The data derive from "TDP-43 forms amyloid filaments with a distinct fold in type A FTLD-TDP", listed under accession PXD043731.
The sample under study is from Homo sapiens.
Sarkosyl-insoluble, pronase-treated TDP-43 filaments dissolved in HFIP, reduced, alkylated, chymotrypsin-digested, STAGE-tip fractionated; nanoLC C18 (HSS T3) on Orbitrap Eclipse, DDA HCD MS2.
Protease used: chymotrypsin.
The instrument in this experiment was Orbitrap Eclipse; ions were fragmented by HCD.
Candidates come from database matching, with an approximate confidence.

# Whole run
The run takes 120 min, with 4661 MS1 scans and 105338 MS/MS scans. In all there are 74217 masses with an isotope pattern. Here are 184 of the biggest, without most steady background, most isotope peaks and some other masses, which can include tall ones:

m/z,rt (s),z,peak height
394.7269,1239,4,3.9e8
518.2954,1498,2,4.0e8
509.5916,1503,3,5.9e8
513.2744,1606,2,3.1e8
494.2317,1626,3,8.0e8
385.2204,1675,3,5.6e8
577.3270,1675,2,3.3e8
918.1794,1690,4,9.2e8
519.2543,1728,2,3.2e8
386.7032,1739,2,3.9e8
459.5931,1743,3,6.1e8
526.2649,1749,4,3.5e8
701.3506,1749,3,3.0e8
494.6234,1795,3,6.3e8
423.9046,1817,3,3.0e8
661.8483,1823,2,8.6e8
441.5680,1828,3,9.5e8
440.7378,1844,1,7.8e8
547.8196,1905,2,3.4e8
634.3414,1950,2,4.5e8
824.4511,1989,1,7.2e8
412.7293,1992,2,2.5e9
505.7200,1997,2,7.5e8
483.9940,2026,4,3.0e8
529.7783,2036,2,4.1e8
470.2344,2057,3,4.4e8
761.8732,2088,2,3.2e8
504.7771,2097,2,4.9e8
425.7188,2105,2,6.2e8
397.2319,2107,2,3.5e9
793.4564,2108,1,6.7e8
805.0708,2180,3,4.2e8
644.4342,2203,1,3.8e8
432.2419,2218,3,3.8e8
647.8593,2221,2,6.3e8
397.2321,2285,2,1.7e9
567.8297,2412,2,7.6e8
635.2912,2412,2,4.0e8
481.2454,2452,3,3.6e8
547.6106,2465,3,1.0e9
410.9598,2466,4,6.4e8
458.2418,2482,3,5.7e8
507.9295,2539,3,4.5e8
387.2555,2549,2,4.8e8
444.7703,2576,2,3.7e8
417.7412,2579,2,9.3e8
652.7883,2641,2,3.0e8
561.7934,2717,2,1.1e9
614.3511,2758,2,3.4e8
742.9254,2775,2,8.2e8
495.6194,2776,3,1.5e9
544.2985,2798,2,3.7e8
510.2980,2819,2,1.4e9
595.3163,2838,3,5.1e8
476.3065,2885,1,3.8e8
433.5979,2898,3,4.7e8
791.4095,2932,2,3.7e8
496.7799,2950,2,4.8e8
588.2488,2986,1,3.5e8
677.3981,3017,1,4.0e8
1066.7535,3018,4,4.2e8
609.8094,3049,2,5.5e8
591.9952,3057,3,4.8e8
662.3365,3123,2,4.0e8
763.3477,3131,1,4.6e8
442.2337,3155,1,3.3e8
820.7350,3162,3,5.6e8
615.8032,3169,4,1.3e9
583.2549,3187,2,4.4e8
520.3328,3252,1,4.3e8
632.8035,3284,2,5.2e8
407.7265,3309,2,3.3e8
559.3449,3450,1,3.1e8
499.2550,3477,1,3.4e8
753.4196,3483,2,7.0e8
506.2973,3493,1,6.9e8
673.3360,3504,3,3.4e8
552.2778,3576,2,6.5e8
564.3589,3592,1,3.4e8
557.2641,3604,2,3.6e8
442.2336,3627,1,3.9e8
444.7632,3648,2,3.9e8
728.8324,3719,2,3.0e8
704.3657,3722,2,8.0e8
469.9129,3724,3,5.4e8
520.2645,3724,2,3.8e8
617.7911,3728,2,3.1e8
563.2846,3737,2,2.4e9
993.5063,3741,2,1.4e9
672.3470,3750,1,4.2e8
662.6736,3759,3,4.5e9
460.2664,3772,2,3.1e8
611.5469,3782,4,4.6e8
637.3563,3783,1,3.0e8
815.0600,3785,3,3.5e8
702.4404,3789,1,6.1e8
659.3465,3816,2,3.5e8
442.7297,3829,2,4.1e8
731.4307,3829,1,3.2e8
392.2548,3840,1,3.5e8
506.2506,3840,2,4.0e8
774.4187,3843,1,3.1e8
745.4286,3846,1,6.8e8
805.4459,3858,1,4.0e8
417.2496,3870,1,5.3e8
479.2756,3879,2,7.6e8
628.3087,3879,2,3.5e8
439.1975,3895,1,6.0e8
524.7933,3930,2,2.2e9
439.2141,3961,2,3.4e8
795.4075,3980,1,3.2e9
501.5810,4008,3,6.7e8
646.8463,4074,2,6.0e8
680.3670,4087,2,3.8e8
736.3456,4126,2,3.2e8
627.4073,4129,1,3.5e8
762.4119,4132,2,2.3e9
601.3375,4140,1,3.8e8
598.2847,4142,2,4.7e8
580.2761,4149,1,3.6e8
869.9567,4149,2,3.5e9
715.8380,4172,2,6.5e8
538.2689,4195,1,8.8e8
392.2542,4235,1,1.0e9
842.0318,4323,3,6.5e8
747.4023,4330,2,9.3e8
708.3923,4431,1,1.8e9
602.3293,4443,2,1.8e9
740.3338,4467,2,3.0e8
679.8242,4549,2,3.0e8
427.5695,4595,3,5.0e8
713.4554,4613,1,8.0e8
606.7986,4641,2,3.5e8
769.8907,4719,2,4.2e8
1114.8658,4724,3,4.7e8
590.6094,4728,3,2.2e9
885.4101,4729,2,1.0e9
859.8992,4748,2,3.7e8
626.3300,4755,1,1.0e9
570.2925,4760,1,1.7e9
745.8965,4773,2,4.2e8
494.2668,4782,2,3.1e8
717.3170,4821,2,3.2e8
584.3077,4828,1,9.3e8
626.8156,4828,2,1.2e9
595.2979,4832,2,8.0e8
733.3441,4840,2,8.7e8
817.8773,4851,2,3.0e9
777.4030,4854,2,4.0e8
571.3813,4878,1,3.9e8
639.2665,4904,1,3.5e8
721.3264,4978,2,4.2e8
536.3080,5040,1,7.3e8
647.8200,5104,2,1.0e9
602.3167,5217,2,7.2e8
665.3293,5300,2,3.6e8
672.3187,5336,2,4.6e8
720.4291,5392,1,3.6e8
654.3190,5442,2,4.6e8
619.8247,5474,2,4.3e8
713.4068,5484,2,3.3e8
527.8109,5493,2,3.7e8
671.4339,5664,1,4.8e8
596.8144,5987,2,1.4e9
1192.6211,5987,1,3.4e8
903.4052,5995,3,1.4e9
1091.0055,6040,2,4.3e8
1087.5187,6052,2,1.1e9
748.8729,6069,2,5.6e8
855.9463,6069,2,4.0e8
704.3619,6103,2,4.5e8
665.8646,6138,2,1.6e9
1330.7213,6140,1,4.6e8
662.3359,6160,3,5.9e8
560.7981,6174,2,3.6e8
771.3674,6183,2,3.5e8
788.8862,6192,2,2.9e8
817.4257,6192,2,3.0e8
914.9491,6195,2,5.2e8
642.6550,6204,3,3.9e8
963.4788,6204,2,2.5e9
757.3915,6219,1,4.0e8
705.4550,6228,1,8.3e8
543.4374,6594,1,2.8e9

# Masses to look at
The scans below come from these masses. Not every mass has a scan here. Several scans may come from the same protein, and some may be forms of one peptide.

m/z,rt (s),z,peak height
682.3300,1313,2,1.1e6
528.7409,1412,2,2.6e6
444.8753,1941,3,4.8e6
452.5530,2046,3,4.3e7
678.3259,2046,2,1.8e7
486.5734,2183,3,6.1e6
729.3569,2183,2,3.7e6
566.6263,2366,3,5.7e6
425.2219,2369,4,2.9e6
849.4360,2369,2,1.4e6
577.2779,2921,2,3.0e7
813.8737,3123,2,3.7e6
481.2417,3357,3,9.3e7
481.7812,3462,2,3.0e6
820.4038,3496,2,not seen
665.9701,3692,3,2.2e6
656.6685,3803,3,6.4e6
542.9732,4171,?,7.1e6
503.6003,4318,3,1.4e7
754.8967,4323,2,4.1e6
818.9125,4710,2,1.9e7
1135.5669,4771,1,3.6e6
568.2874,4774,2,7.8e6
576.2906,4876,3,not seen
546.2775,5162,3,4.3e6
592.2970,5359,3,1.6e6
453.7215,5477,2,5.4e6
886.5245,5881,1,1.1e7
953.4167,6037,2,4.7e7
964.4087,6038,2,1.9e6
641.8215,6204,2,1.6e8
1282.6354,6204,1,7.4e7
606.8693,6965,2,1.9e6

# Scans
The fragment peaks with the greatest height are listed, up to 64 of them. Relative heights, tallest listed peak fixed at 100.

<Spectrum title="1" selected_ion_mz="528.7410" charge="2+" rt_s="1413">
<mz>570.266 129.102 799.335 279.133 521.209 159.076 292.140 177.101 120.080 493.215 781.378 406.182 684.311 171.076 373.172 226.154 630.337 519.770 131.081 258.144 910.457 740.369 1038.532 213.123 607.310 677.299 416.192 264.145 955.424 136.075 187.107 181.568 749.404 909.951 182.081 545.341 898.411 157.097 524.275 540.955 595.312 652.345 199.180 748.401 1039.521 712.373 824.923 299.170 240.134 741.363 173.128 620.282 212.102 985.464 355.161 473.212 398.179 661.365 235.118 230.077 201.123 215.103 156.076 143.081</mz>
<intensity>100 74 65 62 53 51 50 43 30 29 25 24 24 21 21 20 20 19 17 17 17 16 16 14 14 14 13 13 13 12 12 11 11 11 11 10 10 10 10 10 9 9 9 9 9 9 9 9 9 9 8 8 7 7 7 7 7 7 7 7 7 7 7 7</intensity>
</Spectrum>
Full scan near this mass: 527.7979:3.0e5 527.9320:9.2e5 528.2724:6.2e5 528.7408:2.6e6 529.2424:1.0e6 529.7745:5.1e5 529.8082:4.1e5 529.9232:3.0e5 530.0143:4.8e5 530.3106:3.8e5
Best hit: TGVDNPGHPY [99%]
Source protein: Creatine kinase B-type (CKB, P12277)
Peak assignments: y1 182.081, y2 279.133, y3 416.192, y4 473.212, y5 570.266, y6 684.311, y7 799.335, y8 898.411, y9 955.424, b2 159.076, b3 258.144, b4 373.172, y3-H2O 398.179, b3-H2O 240.134, b4-H2O 355.161, a2 131.081, PGH internal 292.140, NPGH internal 406.182, imm. Y 136.075

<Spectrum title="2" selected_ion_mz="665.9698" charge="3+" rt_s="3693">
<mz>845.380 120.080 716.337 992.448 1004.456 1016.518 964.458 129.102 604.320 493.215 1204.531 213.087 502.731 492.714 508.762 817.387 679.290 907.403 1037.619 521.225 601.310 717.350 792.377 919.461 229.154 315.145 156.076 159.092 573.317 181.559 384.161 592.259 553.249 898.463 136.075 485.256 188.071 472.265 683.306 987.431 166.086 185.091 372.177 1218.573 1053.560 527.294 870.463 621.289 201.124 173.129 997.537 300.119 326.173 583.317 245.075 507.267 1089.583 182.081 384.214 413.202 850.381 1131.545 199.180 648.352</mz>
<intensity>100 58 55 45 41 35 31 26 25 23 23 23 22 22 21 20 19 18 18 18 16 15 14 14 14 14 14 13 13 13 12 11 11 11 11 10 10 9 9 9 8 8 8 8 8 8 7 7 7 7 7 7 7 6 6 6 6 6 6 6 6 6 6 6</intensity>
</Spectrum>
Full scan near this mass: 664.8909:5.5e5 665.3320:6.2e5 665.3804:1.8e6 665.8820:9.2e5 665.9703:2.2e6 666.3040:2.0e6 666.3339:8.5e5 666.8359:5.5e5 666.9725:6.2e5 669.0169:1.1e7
Best hit: RFPAEDEFPDLSAHNNH [99%]
Source protein: Creatine kinase B-type (CKB, P12277)
Peak assignments: y1 156.076, y3 384.161, y4 521.225, y5 592.259, y6 679.290, y7 792.377, y8 907.403, y9 1004.456, y9^2 502.731, b4 472.265, b5 601.310, b6 716.337, b7 845.380, b8 992.448, b10 1204.531, y9-NH3 987.431, a5 573.317, a7 817.387, a8 964.458, LS-CO internal 173.129, PD-CO internal 185.091, LS internal 201.124, PD internal 213.087, ED internal 245.075, PDL internal 326.173, PDLS internal 413.202, imm. F 120.080

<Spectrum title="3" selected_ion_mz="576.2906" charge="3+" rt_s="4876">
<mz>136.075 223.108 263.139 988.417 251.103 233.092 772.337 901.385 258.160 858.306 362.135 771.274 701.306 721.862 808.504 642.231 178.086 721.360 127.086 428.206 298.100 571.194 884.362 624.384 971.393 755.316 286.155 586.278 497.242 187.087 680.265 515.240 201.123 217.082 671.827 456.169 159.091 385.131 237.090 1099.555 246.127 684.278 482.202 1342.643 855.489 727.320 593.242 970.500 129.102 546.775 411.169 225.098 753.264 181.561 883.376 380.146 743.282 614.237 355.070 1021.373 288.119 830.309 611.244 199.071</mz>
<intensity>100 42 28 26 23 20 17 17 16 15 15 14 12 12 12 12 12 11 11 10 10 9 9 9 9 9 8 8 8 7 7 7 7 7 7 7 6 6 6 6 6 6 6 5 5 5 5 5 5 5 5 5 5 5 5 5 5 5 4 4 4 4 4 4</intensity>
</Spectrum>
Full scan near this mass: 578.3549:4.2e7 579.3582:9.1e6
Best hit: VWVNEEDHLRVISM [90%]
Source protein: Creatine kinase B-type (CKB, P12277) (or a close relative)
Peak assignments: y2 237.090, y7 855.489, y9 1099.555, y11 1342.643, y11^2 671.827, y12^2 721.360, b2 286.155, a2 258.160, imm. W 159.091, y12^2+i 721.862

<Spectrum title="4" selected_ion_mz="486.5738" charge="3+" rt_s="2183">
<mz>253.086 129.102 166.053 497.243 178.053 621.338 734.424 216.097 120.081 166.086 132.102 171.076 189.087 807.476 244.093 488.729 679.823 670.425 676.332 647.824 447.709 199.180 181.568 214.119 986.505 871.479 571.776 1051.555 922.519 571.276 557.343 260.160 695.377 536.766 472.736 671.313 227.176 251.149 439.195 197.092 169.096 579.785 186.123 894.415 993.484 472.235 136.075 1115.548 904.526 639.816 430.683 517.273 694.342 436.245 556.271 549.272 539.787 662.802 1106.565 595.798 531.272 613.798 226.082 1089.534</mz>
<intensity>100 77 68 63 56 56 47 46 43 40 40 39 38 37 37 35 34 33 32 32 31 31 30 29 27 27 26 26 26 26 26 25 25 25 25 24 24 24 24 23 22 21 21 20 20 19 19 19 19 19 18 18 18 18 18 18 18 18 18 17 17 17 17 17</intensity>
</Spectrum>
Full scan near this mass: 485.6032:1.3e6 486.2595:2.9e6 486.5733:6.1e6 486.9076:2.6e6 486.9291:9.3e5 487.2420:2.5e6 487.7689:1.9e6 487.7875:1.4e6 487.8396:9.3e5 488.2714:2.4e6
Best hit: VNEEDHLRVISM(ox) [99%]
Source protein: Creatine kinase B-type (CKB, P12277) (or a close relative)
Peak assignments: y1 166.053, y2 253.086, y5 621.338, y6 734.424, y7 871.479, y7^2 436.245, y8 986.505, y9 1115.548, y11^2 679.823, b2 214.119, b8 993.484, b8^2 497.243, y2-CH4SO 189.087, y5-CH4SO 557.343, y6-CH4SO 670.425, y9-CH4SO 1051.555, y9-H2O^2 549.272, y10-H2O^2 613.798, y11-CH4SO^2 647.824, y11-NH3^2 671.313, b2-NH3 197.092, b8-NH3^2 488.729, a2 186.123

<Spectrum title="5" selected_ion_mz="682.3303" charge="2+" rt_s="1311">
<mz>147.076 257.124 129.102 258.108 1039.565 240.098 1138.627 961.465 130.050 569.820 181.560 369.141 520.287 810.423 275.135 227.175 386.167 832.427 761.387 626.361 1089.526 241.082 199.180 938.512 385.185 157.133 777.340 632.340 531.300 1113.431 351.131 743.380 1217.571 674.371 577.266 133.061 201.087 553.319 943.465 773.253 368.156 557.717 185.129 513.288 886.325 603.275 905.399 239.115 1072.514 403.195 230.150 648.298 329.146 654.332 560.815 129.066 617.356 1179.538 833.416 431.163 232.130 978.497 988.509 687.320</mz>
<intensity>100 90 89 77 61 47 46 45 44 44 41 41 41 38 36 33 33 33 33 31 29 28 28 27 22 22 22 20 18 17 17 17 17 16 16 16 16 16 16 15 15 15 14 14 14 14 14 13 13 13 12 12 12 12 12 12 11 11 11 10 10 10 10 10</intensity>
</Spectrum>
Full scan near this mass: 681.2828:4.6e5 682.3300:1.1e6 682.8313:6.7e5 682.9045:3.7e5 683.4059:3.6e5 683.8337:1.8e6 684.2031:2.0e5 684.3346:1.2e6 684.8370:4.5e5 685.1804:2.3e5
Best hit: ALKSMTEAEQQQ [99%]
Source protein: Creatine kinase B-type (CKB, P12277)
Peak assignments: y1 147.076, y2 275.135, y3 403.195, y5 603.275, y10 1179.538, b2 185.129, b5 531.300, b6 632.340, b7 761.387, b8 832.427, b9 961.465, b10 1089.526, b11 1217.571, y1-H2O 129.066, y1-NH3 130.050, y2-H2O 257.124, y2-NH3 258.108, y3-H2O 385.185, y3-NH3 386.167, b5-H2O 513.288, b7-H2O 743.380, b9-H2O 943.465, b10-NH3 1072.514, a2 157.133, AEQ internal 329.146

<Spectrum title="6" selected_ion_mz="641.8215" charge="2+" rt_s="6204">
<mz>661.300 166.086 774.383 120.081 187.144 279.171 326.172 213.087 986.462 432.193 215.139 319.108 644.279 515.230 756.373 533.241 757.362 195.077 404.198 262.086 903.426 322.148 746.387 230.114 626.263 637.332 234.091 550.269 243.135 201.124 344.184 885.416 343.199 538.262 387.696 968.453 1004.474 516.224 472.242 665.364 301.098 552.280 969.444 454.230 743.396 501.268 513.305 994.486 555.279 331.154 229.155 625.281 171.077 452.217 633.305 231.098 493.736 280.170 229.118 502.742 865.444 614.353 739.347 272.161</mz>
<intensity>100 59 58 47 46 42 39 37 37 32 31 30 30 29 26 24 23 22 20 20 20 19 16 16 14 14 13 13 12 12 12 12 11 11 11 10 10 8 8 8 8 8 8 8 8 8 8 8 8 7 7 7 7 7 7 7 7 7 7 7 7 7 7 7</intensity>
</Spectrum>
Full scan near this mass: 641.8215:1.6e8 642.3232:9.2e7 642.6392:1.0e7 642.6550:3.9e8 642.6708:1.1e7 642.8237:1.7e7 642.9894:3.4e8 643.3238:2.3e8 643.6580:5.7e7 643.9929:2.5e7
Best hit: C(cam)TGLTQIETLF [99%]
Source protein: Creatine kinase B-type (CKB, P12277)
Peak assignments: y1 166.086, y2 279.171, b2 262.086, b3 319.108, b4 432.193, b5 533.241, b6 661.300, b7 774.383, b8 903.426, b9 1004.474, b3-H2O 301.098, b5-H2O 515.230, b6-NH3 644.279, b7-H2O 756.373, b7-NH3 757.362, b8-H2O 885.416, b9-H2O 986.462, a2 234.091, a4 404.198, a7 746.387, p-NH3^2 633.305, LT-CO internal 187.144, ET-H2O internal 213.087, LT internal 215.139, TQ internal 230.114, ET internal 231.098, IE internal 243.135, TGL internal 272.161, IET-H2O internal 326.172, LTQ internal 343.199, IET internal 344.184, TQIE internal 472.242, imm. F 120.081

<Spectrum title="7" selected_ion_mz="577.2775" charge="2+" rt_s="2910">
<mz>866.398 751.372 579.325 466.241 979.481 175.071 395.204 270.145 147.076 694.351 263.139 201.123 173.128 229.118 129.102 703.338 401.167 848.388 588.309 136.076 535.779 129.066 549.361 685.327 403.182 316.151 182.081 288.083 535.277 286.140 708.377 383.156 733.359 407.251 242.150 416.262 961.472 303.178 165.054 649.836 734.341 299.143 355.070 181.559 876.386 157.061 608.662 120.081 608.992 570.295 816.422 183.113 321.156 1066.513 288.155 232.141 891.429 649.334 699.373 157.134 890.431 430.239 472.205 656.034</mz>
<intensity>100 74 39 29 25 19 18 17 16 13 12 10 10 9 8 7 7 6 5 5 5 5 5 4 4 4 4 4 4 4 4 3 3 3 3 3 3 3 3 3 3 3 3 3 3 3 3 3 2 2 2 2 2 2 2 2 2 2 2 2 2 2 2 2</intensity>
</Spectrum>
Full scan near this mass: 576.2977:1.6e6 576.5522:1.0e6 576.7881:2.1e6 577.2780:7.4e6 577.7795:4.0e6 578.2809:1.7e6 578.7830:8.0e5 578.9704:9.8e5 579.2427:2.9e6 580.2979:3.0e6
Best hit: SSLDGDLAGRY [99%]
Source protein: Creatine kinase B-type (CKB, P12277)
Peak assignments: y1 182.081, y3 395.204, y4 466.241, y5 579.325, y6 694.351, y7 751.372, y8 866.398, y9 979.481, y10 1066.513, b2 175.071, b3 288.155, b4 403.182, y2-NH3 321.156, y7-H2O 733.359, y7-NH3 734.341, y8-H2O 848.388, y9-H2O 961.472, b2-H2O 157.061, b3-H2O 270.145, a2 147.076, AG internal 129.066, SL-CO internal 173.128, SL-H2O internal 183.113, SL internal 201.123, LD internal 229.118, LAG internal 242.150, LDG internal 286.140, DGD internal 288.083, SLD internal 316.151, LDGD internal 401.167, imm. Y 136.076

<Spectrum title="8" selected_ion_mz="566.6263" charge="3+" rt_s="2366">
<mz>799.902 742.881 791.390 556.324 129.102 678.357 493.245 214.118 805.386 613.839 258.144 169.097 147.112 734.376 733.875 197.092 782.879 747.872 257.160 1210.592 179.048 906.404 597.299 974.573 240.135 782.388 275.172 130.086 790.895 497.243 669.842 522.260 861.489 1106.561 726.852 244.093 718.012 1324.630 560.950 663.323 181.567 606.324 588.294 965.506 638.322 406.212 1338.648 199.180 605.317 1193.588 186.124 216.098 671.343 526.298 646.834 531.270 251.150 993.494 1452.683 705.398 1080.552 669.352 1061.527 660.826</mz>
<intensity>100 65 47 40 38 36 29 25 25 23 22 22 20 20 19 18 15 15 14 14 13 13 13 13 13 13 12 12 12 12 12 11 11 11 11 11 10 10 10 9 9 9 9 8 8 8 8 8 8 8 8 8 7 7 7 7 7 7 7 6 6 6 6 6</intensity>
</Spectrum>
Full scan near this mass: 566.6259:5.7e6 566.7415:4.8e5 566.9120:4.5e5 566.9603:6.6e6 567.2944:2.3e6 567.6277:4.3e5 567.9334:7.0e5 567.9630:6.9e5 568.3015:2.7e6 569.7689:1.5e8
Against scan 4, the neutral mass is about 240.16 Da heavier. Recurring here: that scan's b2 and b8^2. Shifted by that mass, divided by the ion's charge: scan 4's y1 to 406.212 (y3 here), y2 to 493.245 (y4 here), y5 to 861.489 (y7 here), y6 to 974.573 (y8 here), y7^2 to 556.324 (y9^2 here).
Best hit: VNEEDHLRVISMQK [99%]
Source protein: Creatine kinase B-type (CKB, P12277)
Peak assignments: y1 147.112, y2 275.172, y3 406.212, y4 493.245, y5 606.324, y6 705.398, y7 861.489, y8 974.573, y9^2 556.324, y10^2 613.839, y11^2 678.357, y12^2 742.881, y13^2 799.902, b2 214.118, b8^2 497.243, b11^2 646.834, y1-H2O 129.102, y1-NH3 130.086, y2-H2O 257.160, y2-NH3 258.144, y11-H2O^2 669.352, y11-NH3^2 669.842, y12-H2O^2 733.875, y12-NH3^2 734.376, y13-H2O^2 790.895, y13-NH3^2 791.390, b2-NH3 197.092, b11-NH3^2 638.322, a2 186.124, p-NH3^3 560.950, NE-CO internal 216.098, NE internal 244.093, HL internal 251.150

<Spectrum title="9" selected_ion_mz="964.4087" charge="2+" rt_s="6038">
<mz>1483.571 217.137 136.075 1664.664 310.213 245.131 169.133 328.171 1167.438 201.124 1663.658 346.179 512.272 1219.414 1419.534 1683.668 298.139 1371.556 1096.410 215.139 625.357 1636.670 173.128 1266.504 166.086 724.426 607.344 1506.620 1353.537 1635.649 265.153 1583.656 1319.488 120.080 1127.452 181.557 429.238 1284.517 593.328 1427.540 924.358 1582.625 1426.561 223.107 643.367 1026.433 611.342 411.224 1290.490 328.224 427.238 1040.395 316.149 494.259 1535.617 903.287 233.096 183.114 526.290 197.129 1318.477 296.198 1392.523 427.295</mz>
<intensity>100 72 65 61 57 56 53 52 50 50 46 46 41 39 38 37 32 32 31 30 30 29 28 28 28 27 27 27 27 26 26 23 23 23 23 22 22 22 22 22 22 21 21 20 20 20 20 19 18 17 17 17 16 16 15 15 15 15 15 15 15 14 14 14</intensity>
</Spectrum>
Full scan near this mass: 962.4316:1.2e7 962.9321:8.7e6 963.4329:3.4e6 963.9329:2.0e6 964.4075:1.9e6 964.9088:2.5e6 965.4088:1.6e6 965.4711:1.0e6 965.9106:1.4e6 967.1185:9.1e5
Best hit: IMTVGC(cam)VAGDEESYEVF + a sodium ion in place of a proton (+21.982 Da) (site open) [90%]
Source protein: Creatine kinase B-type (CKB, P12277) (or a close relative)
Peak assignments: y1 166.086, y2 265.153, y7 924.358, y9 1096.410, y10 1167.438, y11 1266.504, y12 1426.561, y13 1483.571, y14 1582.625, y15 1683.668, b2 245.131, b3 346.179, b12 1284.517, b13 1371.556, b15 1663.658, b3-H2O 328.171, b4-H2O 427.238, b13-H2O 1353.537, a2 217.137, a15 1635.649, TV-CO internal 173.128, TV-H2O internal 183.114, TV internal 201.124, MT internal 233.096, imm. F 120.080, imm. Y 136.075, b15+i 1664.664

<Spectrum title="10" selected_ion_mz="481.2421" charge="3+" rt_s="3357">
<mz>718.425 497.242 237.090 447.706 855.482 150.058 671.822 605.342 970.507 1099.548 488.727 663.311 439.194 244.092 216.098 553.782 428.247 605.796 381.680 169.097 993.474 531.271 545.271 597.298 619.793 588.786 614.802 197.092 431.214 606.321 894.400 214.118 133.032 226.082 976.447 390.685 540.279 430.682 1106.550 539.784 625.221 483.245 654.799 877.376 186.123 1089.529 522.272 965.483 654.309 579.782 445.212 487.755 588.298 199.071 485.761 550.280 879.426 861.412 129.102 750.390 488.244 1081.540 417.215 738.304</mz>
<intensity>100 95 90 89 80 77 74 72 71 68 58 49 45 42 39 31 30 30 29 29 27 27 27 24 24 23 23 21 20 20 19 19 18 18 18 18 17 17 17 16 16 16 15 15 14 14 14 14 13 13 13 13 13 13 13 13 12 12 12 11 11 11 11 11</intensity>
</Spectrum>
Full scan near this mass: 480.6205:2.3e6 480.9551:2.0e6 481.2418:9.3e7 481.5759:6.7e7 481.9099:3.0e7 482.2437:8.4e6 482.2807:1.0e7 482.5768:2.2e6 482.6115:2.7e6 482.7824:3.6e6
Against scan 4, this peptide measures about 16.00 Da lighter. Recurring here: that scan's b2, b8 and b8^2. Moved by the same mass: that scan's y1 to 150.058, y2 to 237.090, y5 to 605.342, y6 to 718.425, y7 to 855.482.
Best hit: VNEEDHLRVISM [98%]
Source protein: Creatine kinase B-type (CKB, P12277) (or a close relative)
Peak assignments: y1 150.058, y2 237.090, y5 605.342, y6 718.425, y7 855.482, y7^2 428.247, y8 970.507, y8^2 485.761, y9 1099.548, y9^2 550.280, y10^2 614.802, y11^2 671.822, b2 214.118, b8 993.474, b8^2 497.242, y9-H2O 1081.540, y10-H2O^2 605.796, y11-NH3^2 663.311, b2-NH3 197.092, b8-NH3 976.447, b8-NH3^2 488.727, a2 186.123, a8 965.483, NE-CO internal 216.098, NE-H2O internal 226.082, NE internal 244.092

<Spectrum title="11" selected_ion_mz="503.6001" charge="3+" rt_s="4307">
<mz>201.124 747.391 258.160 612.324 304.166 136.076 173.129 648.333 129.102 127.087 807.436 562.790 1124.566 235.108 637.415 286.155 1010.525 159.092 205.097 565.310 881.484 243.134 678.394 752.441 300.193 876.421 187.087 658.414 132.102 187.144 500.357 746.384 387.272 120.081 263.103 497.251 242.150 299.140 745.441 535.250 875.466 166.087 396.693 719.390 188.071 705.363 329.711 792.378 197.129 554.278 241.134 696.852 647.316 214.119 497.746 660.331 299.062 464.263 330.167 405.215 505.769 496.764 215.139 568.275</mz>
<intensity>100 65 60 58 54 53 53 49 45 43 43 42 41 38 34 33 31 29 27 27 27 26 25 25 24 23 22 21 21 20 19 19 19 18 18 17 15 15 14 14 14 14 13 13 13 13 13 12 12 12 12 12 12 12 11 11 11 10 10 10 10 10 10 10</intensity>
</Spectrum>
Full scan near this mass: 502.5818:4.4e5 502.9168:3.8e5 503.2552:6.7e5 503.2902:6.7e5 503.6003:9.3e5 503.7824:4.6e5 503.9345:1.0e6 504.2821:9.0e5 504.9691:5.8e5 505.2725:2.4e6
Compared with scan 3, the neutral mass is about 218.07 Da lighter. Shared peaks include that scan's b2. Moved by the same mass, divided by the ion's charge: that scan's y7 to 637.415 (y5 here), y9 to 881.484 (y7 here), y11 to 1124.566 (y9 here), y11^2 to 562.790 (y9^2 here), y12^2 to 612.324 (y10^2 here).
Best hit: VWVNEEDHLRVI [99%]
Source protein: Creatine kinase B-type (CKB, P12277) (or a close relative)
Peak assignments: y1 132.102, y3 387.272, y4 500.357, y5 637.415, y6 752.441, y7 881.484, y8 1010.525, y8^2 505.769, y9 1124.566, y9^2 562.790, y10^2 612.324, y11^2 705.363, b2 286.155, y8-H2O^2 496.764, y8-NH3^2 497.251, y9-NH3^2 554.278, y11-NH3^2 696.852, a2 258.160, imm. W 159.092

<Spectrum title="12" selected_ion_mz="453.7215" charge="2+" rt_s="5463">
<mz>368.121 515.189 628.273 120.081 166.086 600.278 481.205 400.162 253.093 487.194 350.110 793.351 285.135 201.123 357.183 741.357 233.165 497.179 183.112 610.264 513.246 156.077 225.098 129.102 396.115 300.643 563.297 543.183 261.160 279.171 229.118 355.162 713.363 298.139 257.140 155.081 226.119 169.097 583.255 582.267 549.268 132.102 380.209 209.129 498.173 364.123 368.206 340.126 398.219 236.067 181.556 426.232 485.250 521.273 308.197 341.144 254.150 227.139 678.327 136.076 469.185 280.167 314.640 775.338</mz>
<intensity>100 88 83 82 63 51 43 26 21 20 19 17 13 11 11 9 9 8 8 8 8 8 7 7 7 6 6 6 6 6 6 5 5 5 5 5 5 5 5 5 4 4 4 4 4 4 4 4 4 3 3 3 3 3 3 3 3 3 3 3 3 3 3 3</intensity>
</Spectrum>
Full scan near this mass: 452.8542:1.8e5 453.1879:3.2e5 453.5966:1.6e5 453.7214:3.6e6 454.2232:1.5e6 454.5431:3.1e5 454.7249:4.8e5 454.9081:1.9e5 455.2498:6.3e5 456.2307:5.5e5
Best hit: IDDHFLF [99%]
Source protein: Creatine kinase B-type (CKB, P12277) (or a close relative)
Peak assignments: y1 166.086, y2 279.171, y4 563.297, y5 678.327, y6 793.351, b2 229.118, b4 481.205, b5 628.273, b5^2 314.640, b6 741.357, y2-H2O 261.160, y6-H2O 775.338, b5-H2O 610.264, a2 201.123, a5 600.278, a6 713.363, DDH internal 368.121, HFL internal 398.219, DHF internal 400.162, DHFL internal 513.246, DDHF internal 515.189, imm. F 120.081

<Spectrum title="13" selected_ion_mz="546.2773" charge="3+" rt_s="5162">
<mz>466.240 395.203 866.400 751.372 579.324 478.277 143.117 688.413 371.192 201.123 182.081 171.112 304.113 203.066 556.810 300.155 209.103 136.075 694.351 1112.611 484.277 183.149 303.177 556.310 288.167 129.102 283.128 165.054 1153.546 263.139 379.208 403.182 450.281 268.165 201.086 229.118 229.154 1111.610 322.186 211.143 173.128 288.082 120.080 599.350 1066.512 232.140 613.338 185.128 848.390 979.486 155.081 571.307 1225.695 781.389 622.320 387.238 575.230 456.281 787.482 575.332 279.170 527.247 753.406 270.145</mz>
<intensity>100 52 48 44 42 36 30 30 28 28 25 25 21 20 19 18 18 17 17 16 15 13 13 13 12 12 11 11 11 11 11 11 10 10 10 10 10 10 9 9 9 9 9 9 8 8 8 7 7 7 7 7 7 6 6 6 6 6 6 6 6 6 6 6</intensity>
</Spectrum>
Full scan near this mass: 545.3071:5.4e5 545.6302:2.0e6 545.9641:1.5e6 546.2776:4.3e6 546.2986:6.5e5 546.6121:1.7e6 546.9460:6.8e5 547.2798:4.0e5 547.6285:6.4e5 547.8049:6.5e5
Relative to scan 7, this peptide measures about 483.27 Da heavier. The peaks in common include that scan's y3, y4, y5, y6, y7, y8, y9 and y10.
Best hit: AVEALSSLDGDLAGRY [99%]
Source protein: Creatine kinase B-type (CKB, P12277)
Peak assignments: y1 182.081, y3 395.203, y4 466.240, y5 579.324, y6 694.351, y7 751.372, y8 866.400, y9 979.486, y10 1066.512, y11 1153.546, b2 171.112, b3 300.155, b4 371.192, b5 484.277, b6 571.307, y8-H2O 848.390, a2 143.117, a5 456.281, LS-CO internal 173.128, AL internal 185.128, EA internal 201.086, LS internal 201.123, VE internal 229.118, DGD internal 288.082, SSLD internal 403.182, imm. Y 136.075

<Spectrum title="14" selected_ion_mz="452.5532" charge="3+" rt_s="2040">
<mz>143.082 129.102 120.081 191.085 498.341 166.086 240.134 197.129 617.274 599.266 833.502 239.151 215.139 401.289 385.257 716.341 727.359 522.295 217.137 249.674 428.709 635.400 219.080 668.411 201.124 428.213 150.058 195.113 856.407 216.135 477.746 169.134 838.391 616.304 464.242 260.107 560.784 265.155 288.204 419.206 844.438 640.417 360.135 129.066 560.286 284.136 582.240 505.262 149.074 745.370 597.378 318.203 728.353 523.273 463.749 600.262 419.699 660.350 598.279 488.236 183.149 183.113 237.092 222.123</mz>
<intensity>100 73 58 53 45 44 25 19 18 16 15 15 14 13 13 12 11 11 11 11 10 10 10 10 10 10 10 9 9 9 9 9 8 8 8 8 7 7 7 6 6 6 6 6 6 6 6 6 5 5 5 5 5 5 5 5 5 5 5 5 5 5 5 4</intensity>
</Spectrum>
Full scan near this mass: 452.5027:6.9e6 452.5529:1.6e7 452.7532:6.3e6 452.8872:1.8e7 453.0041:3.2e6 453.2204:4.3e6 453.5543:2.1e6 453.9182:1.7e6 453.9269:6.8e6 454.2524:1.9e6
Best hit: SMQKGGNMKEVF [90%]
Source protein: Creatine kinase B-type (CKB, P12277)
Peak assignments: y1 166.086, y2 265.155, y4 522.295, y9^2 505.262, b2 219.080, y10-H2O^2 560.286, a2 191.085, GGNM internal 360.135, imm. F 120.081, y10-H2O^2+i 560.784

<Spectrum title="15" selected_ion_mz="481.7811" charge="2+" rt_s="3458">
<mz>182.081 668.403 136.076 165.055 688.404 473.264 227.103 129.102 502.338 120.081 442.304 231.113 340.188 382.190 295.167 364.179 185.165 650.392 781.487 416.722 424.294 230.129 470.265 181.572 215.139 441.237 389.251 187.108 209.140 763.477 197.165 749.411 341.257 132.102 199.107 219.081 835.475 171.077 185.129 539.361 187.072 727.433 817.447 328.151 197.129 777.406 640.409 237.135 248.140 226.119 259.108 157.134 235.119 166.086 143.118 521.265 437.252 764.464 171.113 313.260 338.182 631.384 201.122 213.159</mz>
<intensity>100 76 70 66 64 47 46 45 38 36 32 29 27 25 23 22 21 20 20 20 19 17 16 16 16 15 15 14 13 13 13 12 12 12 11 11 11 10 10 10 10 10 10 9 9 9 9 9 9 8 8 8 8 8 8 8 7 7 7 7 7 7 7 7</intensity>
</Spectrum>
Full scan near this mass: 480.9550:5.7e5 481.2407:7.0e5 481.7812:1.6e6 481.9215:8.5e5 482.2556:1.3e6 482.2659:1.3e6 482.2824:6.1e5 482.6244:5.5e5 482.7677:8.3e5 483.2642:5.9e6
Best hit: KVLTPELY [99%]
Source protein: Creatine kinase B-type (CKB, P12277)
Peak assignments: y1 182.081, y2 295.167, y4 521.265, b3 341.257, b4 442.304, b5 539.361, b6 668.403, b7 781.487, b4-H2O 424.294, b6-H2O 650.392, b7-H2O 763.477, b7-NH3 764.464, a3 313.260, a6 640.409, TPE internal 328.151, PEL internal 340.188, LTPE internal 441.237, imm. Y 136.076

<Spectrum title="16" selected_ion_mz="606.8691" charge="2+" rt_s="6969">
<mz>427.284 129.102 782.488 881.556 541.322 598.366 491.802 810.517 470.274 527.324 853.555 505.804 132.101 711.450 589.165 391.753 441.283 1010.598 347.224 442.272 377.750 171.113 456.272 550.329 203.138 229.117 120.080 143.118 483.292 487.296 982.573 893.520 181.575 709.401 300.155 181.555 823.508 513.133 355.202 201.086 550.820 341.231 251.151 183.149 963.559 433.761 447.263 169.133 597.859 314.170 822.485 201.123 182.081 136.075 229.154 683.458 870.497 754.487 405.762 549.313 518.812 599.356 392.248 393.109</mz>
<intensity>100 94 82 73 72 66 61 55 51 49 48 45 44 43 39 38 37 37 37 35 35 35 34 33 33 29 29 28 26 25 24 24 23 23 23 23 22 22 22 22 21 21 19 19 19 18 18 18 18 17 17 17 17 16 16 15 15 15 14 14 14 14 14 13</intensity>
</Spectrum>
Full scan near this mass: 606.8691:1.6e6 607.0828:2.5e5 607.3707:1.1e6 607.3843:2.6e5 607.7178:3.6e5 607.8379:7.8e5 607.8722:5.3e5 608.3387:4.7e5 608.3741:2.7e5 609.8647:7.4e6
Best hit: RAIEKLAVEAL [99%]
Source protein: Creatine kinase B-type (CKB, P12277)
Peak assignments: y1 132.101, y2 203.138, b3 341.231, b4 470.274, b5 598.366, b6 711.450, b7 782.488, b7^2 391.753, b8 881.556, b8^2 441.283, b9 1010.598, b9^2 505.804, b10^2 541.322, y3-H2O 314.170, b6-H2O^2 347.224, a6 683.458, a8 853.555, p-H2O^2 597.859, AVE internal 300.155

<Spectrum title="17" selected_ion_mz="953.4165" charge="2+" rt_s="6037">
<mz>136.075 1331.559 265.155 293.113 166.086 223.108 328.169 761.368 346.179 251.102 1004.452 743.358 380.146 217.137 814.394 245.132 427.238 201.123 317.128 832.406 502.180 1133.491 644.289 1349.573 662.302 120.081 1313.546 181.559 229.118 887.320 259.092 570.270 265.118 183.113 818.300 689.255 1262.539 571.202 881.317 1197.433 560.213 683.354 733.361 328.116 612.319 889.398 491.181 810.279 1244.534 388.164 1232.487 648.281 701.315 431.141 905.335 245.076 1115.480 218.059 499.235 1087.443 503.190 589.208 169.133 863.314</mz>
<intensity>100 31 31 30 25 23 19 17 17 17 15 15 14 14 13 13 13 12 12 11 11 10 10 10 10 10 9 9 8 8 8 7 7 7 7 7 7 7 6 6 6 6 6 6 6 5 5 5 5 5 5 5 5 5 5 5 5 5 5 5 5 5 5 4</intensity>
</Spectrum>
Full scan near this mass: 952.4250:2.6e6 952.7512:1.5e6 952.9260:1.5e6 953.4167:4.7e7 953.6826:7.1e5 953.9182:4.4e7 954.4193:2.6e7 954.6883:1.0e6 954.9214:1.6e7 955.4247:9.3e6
Against scan 9, the neutral mass is about 21.98 Da lighter. Recurring here: scan 9's b2, b3, y1 and y2. Moved by the same mass: that scan's b12 to 1262.539, b13 to 1349.573, y11 to 1244.534.
Best hit: IMTVGC(cam)VAGDEESYEVF [99%]
Source protein: Creatine kinase B-type (CKB, P12277) (or a close relative)
Peak assignments: y1 166.086, y2 265.155, y5 644.289, y11 1244.534, b2 245.132, b3 346.179, b6 662.302, b7 761.368, b8 832.406, b10 1004.452, b11 1133.491, b12 1262.539, b13 1349.573, b3-H2O 328.169, b4-H2O 427.238, b7-H2O 743.358, b8-H2O 814.394, b11-H2O 1115.480, b13-H2O 1331.559, a2 217.137, TV-H2O internal 183.113, TV internal 201.123, GC(cam) internal 218.059, SY-CO internal 223.108, EV internal 229.118, DE internal 245.076, SY internal 251.102, EE internal 259.092, YE-CO internal 265.118, YE internal 293.113, VGC(cam) internal 317.128, ESY internal 380.146, GC(cam)VA internal 388.164, GDEE internal 431.141, imm. F 120.081, imm. Y 136.075

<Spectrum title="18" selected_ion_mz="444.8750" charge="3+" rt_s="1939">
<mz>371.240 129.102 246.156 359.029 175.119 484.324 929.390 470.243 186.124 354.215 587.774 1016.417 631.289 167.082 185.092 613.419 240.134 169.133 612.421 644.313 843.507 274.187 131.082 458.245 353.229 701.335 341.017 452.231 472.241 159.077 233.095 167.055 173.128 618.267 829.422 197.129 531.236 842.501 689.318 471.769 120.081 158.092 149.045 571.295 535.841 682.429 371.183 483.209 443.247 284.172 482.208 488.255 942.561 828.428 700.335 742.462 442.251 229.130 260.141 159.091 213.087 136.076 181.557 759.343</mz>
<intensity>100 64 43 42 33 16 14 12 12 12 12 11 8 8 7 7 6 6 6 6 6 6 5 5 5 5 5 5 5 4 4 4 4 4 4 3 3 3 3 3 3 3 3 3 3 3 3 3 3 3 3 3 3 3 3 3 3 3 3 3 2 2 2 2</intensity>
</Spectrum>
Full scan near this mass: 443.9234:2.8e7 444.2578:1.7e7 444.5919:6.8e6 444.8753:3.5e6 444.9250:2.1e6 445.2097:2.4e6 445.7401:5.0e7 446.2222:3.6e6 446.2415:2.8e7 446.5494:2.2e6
Best hit: ASGMARDWPDAR [99%]
Source protein: Creatine kinase B-type (CKB, P12277) (or a close relative)
Peak assignments: y1 175.119, y2 246.156, y5 644.313, y6 759.343, y10^2 587.774, y11^2 631.289, b2 159.077, y1-NH3 158.092, y2-NH3 229.130, a2 131.082, imm. W 159.091

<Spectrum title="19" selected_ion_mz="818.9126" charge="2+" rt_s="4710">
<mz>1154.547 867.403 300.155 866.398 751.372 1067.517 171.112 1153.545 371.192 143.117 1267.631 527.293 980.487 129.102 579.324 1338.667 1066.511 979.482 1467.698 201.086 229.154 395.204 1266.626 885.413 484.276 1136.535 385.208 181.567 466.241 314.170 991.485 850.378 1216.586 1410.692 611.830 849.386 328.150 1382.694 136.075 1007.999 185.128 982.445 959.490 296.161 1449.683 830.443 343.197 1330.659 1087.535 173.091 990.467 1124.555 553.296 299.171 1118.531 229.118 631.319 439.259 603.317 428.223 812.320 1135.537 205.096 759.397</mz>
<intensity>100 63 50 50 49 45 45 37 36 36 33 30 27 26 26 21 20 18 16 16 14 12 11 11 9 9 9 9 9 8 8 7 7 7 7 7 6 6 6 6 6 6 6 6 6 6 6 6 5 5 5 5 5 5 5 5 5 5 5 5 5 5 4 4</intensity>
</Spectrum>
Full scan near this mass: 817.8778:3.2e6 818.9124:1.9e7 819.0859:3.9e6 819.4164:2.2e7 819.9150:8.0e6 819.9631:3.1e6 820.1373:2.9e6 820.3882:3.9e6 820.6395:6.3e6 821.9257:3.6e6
Same neutral mass as scan 13, in a different charge state, but 8 min earlier. The peaks in common include scan 13's y3, y4, y5, y7, y8, y9, y10 and y11.
Best hit: AVEALSSLDGDLAGRY [99%]
Source protein: Creatine kinase B-type (CKB, P12277)
Peak assignments: y3 395.204, y4 466.241, y5 579.324, y7 751.372, y8 866.398, y9 979.482, y10 1066.511, y11 1153.545, y12 1266.626, b2 171.112, b3 300.155, b4 371.192, b5 484.276, y11-H2O 1135.537, y14-NH3 1449.683, b6-H2O 553.296, a2 143.117, a4 343.197, EA-CO internal 173.091, AL internal 185.128, EA internal 201.086, VE internal 229.118, EAL-H2O internal 296.161, EAL internal 314.170, imm. Y 136.075

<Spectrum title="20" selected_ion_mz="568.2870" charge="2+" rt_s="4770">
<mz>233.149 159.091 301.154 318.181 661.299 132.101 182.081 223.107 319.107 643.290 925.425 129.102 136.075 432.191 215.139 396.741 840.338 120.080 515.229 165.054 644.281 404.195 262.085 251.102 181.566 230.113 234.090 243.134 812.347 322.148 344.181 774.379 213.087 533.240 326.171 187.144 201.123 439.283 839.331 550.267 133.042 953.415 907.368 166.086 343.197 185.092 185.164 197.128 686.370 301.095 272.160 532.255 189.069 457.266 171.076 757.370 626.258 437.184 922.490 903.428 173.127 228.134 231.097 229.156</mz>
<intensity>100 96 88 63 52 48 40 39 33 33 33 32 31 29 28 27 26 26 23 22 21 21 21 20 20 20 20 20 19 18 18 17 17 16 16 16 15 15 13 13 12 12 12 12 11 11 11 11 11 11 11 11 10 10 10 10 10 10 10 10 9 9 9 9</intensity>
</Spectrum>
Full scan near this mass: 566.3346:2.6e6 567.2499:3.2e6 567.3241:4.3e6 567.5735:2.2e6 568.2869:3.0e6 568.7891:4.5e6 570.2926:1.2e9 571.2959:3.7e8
Relative to scan 6, this peptide measures about 147.07 Da lighter. Recurring here: that scan's b2, b3, b4, b5, b6, b7 and b8. Shifted by that mass: that scan's y2 to 132.101 (y1 here).
Best hit: C(cam)TGLTQIETL [99%]
Source protein: Creatine kinase B-type (CKB, P12277)
Peak assignments: y1 132.101, y2 233.149, b2 262.085, b3 319.107, b4 432.191, b5 533.240, b6 661.299, b7 774.379, b8 903.428, y2-H2O 215.139, y3-H2O 344.181, y4-H2O 457.266, y6-H2O 686.370, b3-H2O 301.095, b5-H2O 515.229, b6-H2O 643.290, a1 133.042, a2 234.090, a4 404.195, TGL internal 272.160, LTQ internal 343.197

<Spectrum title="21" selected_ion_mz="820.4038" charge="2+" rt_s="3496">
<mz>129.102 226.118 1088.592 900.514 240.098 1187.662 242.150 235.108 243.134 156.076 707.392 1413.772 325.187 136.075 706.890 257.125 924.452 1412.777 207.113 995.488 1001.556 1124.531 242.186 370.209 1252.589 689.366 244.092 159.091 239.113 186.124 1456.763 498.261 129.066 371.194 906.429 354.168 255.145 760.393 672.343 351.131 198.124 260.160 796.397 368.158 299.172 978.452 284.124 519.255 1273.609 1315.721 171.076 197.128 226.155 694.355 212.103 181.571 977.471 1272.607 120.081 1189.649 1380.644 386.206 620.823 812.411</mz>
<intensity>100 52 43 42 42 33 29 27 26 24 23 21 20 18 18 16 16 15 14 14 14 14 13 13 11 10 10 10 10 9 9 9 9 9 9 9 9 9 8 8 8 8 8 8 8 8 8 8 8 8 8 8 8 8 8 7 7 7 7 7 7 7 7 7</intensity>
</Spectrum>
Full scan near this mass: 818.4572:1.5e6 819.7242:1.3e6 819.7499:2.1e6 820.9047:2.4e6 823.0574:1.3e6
Best hit: YALKSMTEAEQQQL [99%]
Source protein: Creatine kinase B-type (CKB, P12277)
Peak assignments: y2 260.160, b2 235.108, b6 694.355, b8 924.452, b9 995.488, b10 1124.531, b11 1252.589, b12 1380.644, y2-H2O 242.150, y2-NH3 243.134, y3-H2O 370.209, y3-NH3 371.194, b9-H2O 977.471, b9-NH3 978.452, a2 207.113, imm. Y 136.075

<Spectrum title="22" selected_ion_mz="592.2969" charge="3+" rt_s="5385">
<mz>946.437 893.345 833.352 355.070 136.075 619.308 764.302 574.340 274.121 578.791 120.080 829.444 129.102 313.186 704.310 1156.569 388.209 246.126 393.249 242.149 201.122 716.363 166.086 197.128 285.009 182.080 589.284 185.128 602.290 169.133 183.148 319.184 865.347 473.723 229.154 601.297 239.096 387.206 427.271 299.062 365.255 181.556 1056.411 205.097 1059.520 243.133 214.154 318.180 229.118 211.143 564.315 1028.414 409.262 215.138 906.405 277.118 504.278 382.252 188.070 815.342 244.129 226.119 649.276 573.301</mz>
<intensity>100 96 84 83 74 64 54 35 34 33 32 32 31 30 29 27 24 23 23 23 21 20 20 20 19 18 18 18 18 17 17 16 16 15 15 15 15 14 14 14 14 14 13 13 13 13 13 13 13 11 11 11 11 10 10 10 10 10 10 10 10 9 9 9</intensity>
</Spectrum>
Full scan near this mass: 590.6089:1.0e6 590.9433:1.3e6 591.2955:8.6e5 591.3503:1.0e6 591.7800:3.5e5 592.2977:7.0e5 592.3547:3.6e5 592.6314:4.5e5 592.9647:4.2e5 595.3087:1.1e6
Best hit: KDLFDPIIEDRHGGY [99%]
Source protein: Creatine kinase B-type (CKB, P12277)
Peak assignments: y1 182.080, y5 589.284, y6 704.310, y7 833.352, y8 946.437, y8^2 473.723, y9 1059.520, y10 1156.569, y10^2 578.791, b2 244.129, b4 504.278, b5 619.308, b6 716.363, b7 829.444, y7-H2O 815.342, b2-H2O 226.119, b5-H2O 601.297, PI-CO internal 183.148, DL-CO internal 201.122, PI internal 211.143, IE-CO internal 215.138, DL internal 229.118, IE internal 243.133, imm. F 120.080, imm. Y 136.075

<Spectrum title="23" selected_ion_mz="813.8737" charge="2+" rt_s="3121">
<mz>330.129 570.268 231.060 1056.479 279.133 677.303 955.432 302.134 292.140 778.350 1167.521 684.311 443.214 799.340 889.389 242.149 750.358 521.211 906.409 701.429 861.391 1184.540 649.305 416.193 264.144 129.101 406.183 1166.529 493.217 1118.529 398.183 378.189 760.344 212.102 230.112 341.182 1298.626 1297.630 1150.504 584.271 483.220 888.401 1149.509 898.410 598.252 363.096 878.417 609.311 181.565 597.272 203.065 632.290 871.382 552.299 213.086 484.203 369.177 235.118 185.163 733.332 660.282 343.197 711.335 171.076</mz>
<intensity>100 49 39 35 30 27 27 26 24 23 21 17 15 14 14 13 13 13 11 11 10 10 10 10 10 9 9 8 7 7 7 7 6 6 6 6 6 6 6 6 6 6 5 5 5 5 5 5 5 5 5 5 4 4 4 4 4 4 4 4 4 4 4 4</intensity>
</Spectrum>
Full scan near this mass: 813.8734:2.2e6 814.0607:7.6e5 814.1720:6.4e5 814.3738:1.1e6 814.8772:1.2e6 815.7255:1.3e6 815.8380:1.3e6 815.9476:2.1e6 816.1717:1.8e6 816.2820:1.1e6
Relative to scan 1, this peptide measures about 570.27 Da heavier. Shared peaks include scan 1's y2, y3, y5, y6, y7, y8 and y9.
Best hit: DDVIQTGVDNPGHPY [99%]
Source protein: Creatine kinase B-type (CKB, P12277)
Peak assignments: y2 279.133, y3 416.193, y5 570.268, y6 684.311, y7 799.340, y8 898.410, y9 955.432, y10 1056.479, y11 1184.540, y12 1297.630, y12^2 649.305, b2 231.060, b3 330.129, b4 443.214, y3-H2O 398.183, y11-H2O 1166.529, y11-NH3 1167.521, b7-H2O 711.335, a2 203.065, a3 302.134, NP internal 212.102, QT internal 230.112, HP internal 235.118, IQ internal 242.149, PGH internal 292.140, IQT internal 343.197, NPGH internal 406.183, y12+i 1298.626

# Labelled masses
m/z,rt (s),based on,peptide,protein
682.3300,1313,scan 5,ALKSMTEAEQQQ,CKB
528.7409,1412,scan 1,TGVDNPGHPY,CKB
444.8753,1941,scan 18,ASGMARDWPDAR,CKB (or a close relative)
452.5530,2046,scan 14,SMQKGGNMKEVF,CKB
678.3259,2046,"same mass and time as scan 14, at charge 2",SMQKGGNMKEVF,CKB
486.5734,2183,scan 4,VNEEDHLRVISM(ox),CKB (or a close relative)
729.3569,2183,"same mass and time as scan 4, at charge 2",VNEEDHLRVISM(ox),CKB (or a close relative)
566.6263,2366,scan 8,VNEEDHLRVISMQK,CKB
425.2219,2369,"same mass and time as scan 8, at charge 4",VNEEDHLRVISMQK,CKB
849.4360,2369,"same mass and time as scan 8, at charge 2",VNEEDHLRVISMQK,CKB
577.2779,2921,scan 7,SSLDGDLAGRY,CKB
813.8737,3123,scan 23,DDVIQTGVDNPGHPY,CKB
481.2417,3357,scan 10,VNEEDHLRVISM,CKB (or a close relative)
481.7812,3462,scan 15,KVLTPELY,CKB
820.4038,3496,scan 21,YALKSMTEAEQQQL,CKB
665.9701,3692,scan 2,RFPAEDEFPDLSAHNNH,CKB
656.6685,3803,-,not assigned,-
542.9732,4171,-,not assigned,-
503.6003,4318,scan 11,VWVNEEDHLRVI,CKB (or a close relative)
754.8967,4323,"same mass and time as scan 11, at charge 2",VWVNEEDHLRVI,CKB (or a close relative)
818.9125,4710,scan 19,AVEALSSLDGDLAGRY,CKB
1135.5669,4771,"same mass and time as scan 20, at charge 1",C(cam)TGLTQIETL,CKB
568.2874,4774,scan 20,C(cam)TGLTQIETL,CKB
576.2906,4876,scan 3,VWVNEEDHLRVISM,CKB (or a close relative)
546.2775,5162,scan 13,AVEALSSLDGDLAGRY,CKB
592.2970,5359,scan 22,KDLFDPIIEDRHGGY,CKB
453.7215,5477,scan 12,IDDHFLF,CKB (or a close relative)
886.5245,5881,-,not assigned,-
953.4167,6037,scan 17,IMTVGC(cam)VAGDEESYEVF,CKB (or a close relative)
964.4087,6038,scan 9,IMTVGC(cam)VAGDEESYEVF + a sodium ion in place of a proton (+21.982 Da) (site open),CKB (or a close relative)
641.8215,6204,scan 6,C(cam)TGLTQIETLF,CKB
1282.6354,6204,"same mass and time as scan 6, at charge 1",C(cam)TGLTQIETLF,CKB
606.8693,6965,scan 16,RAIEKLAVEAL,CKB

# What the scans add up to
- Scans 1, 2, 3, 4, 5, 6, 7, 8, 9, 10, 11, 12, 13, 14, 15, 16, 17, 18, 19, 20, 21, 22 and 23: 20 peptides of Creatine kinase B-type (CKB, P12277). These scans cover residues 13-29, 32-39, 54-100, 152-194, 204-215, 227-250 and 254-264 of its 381 residues. 6 of the peptides could also come from a close relative.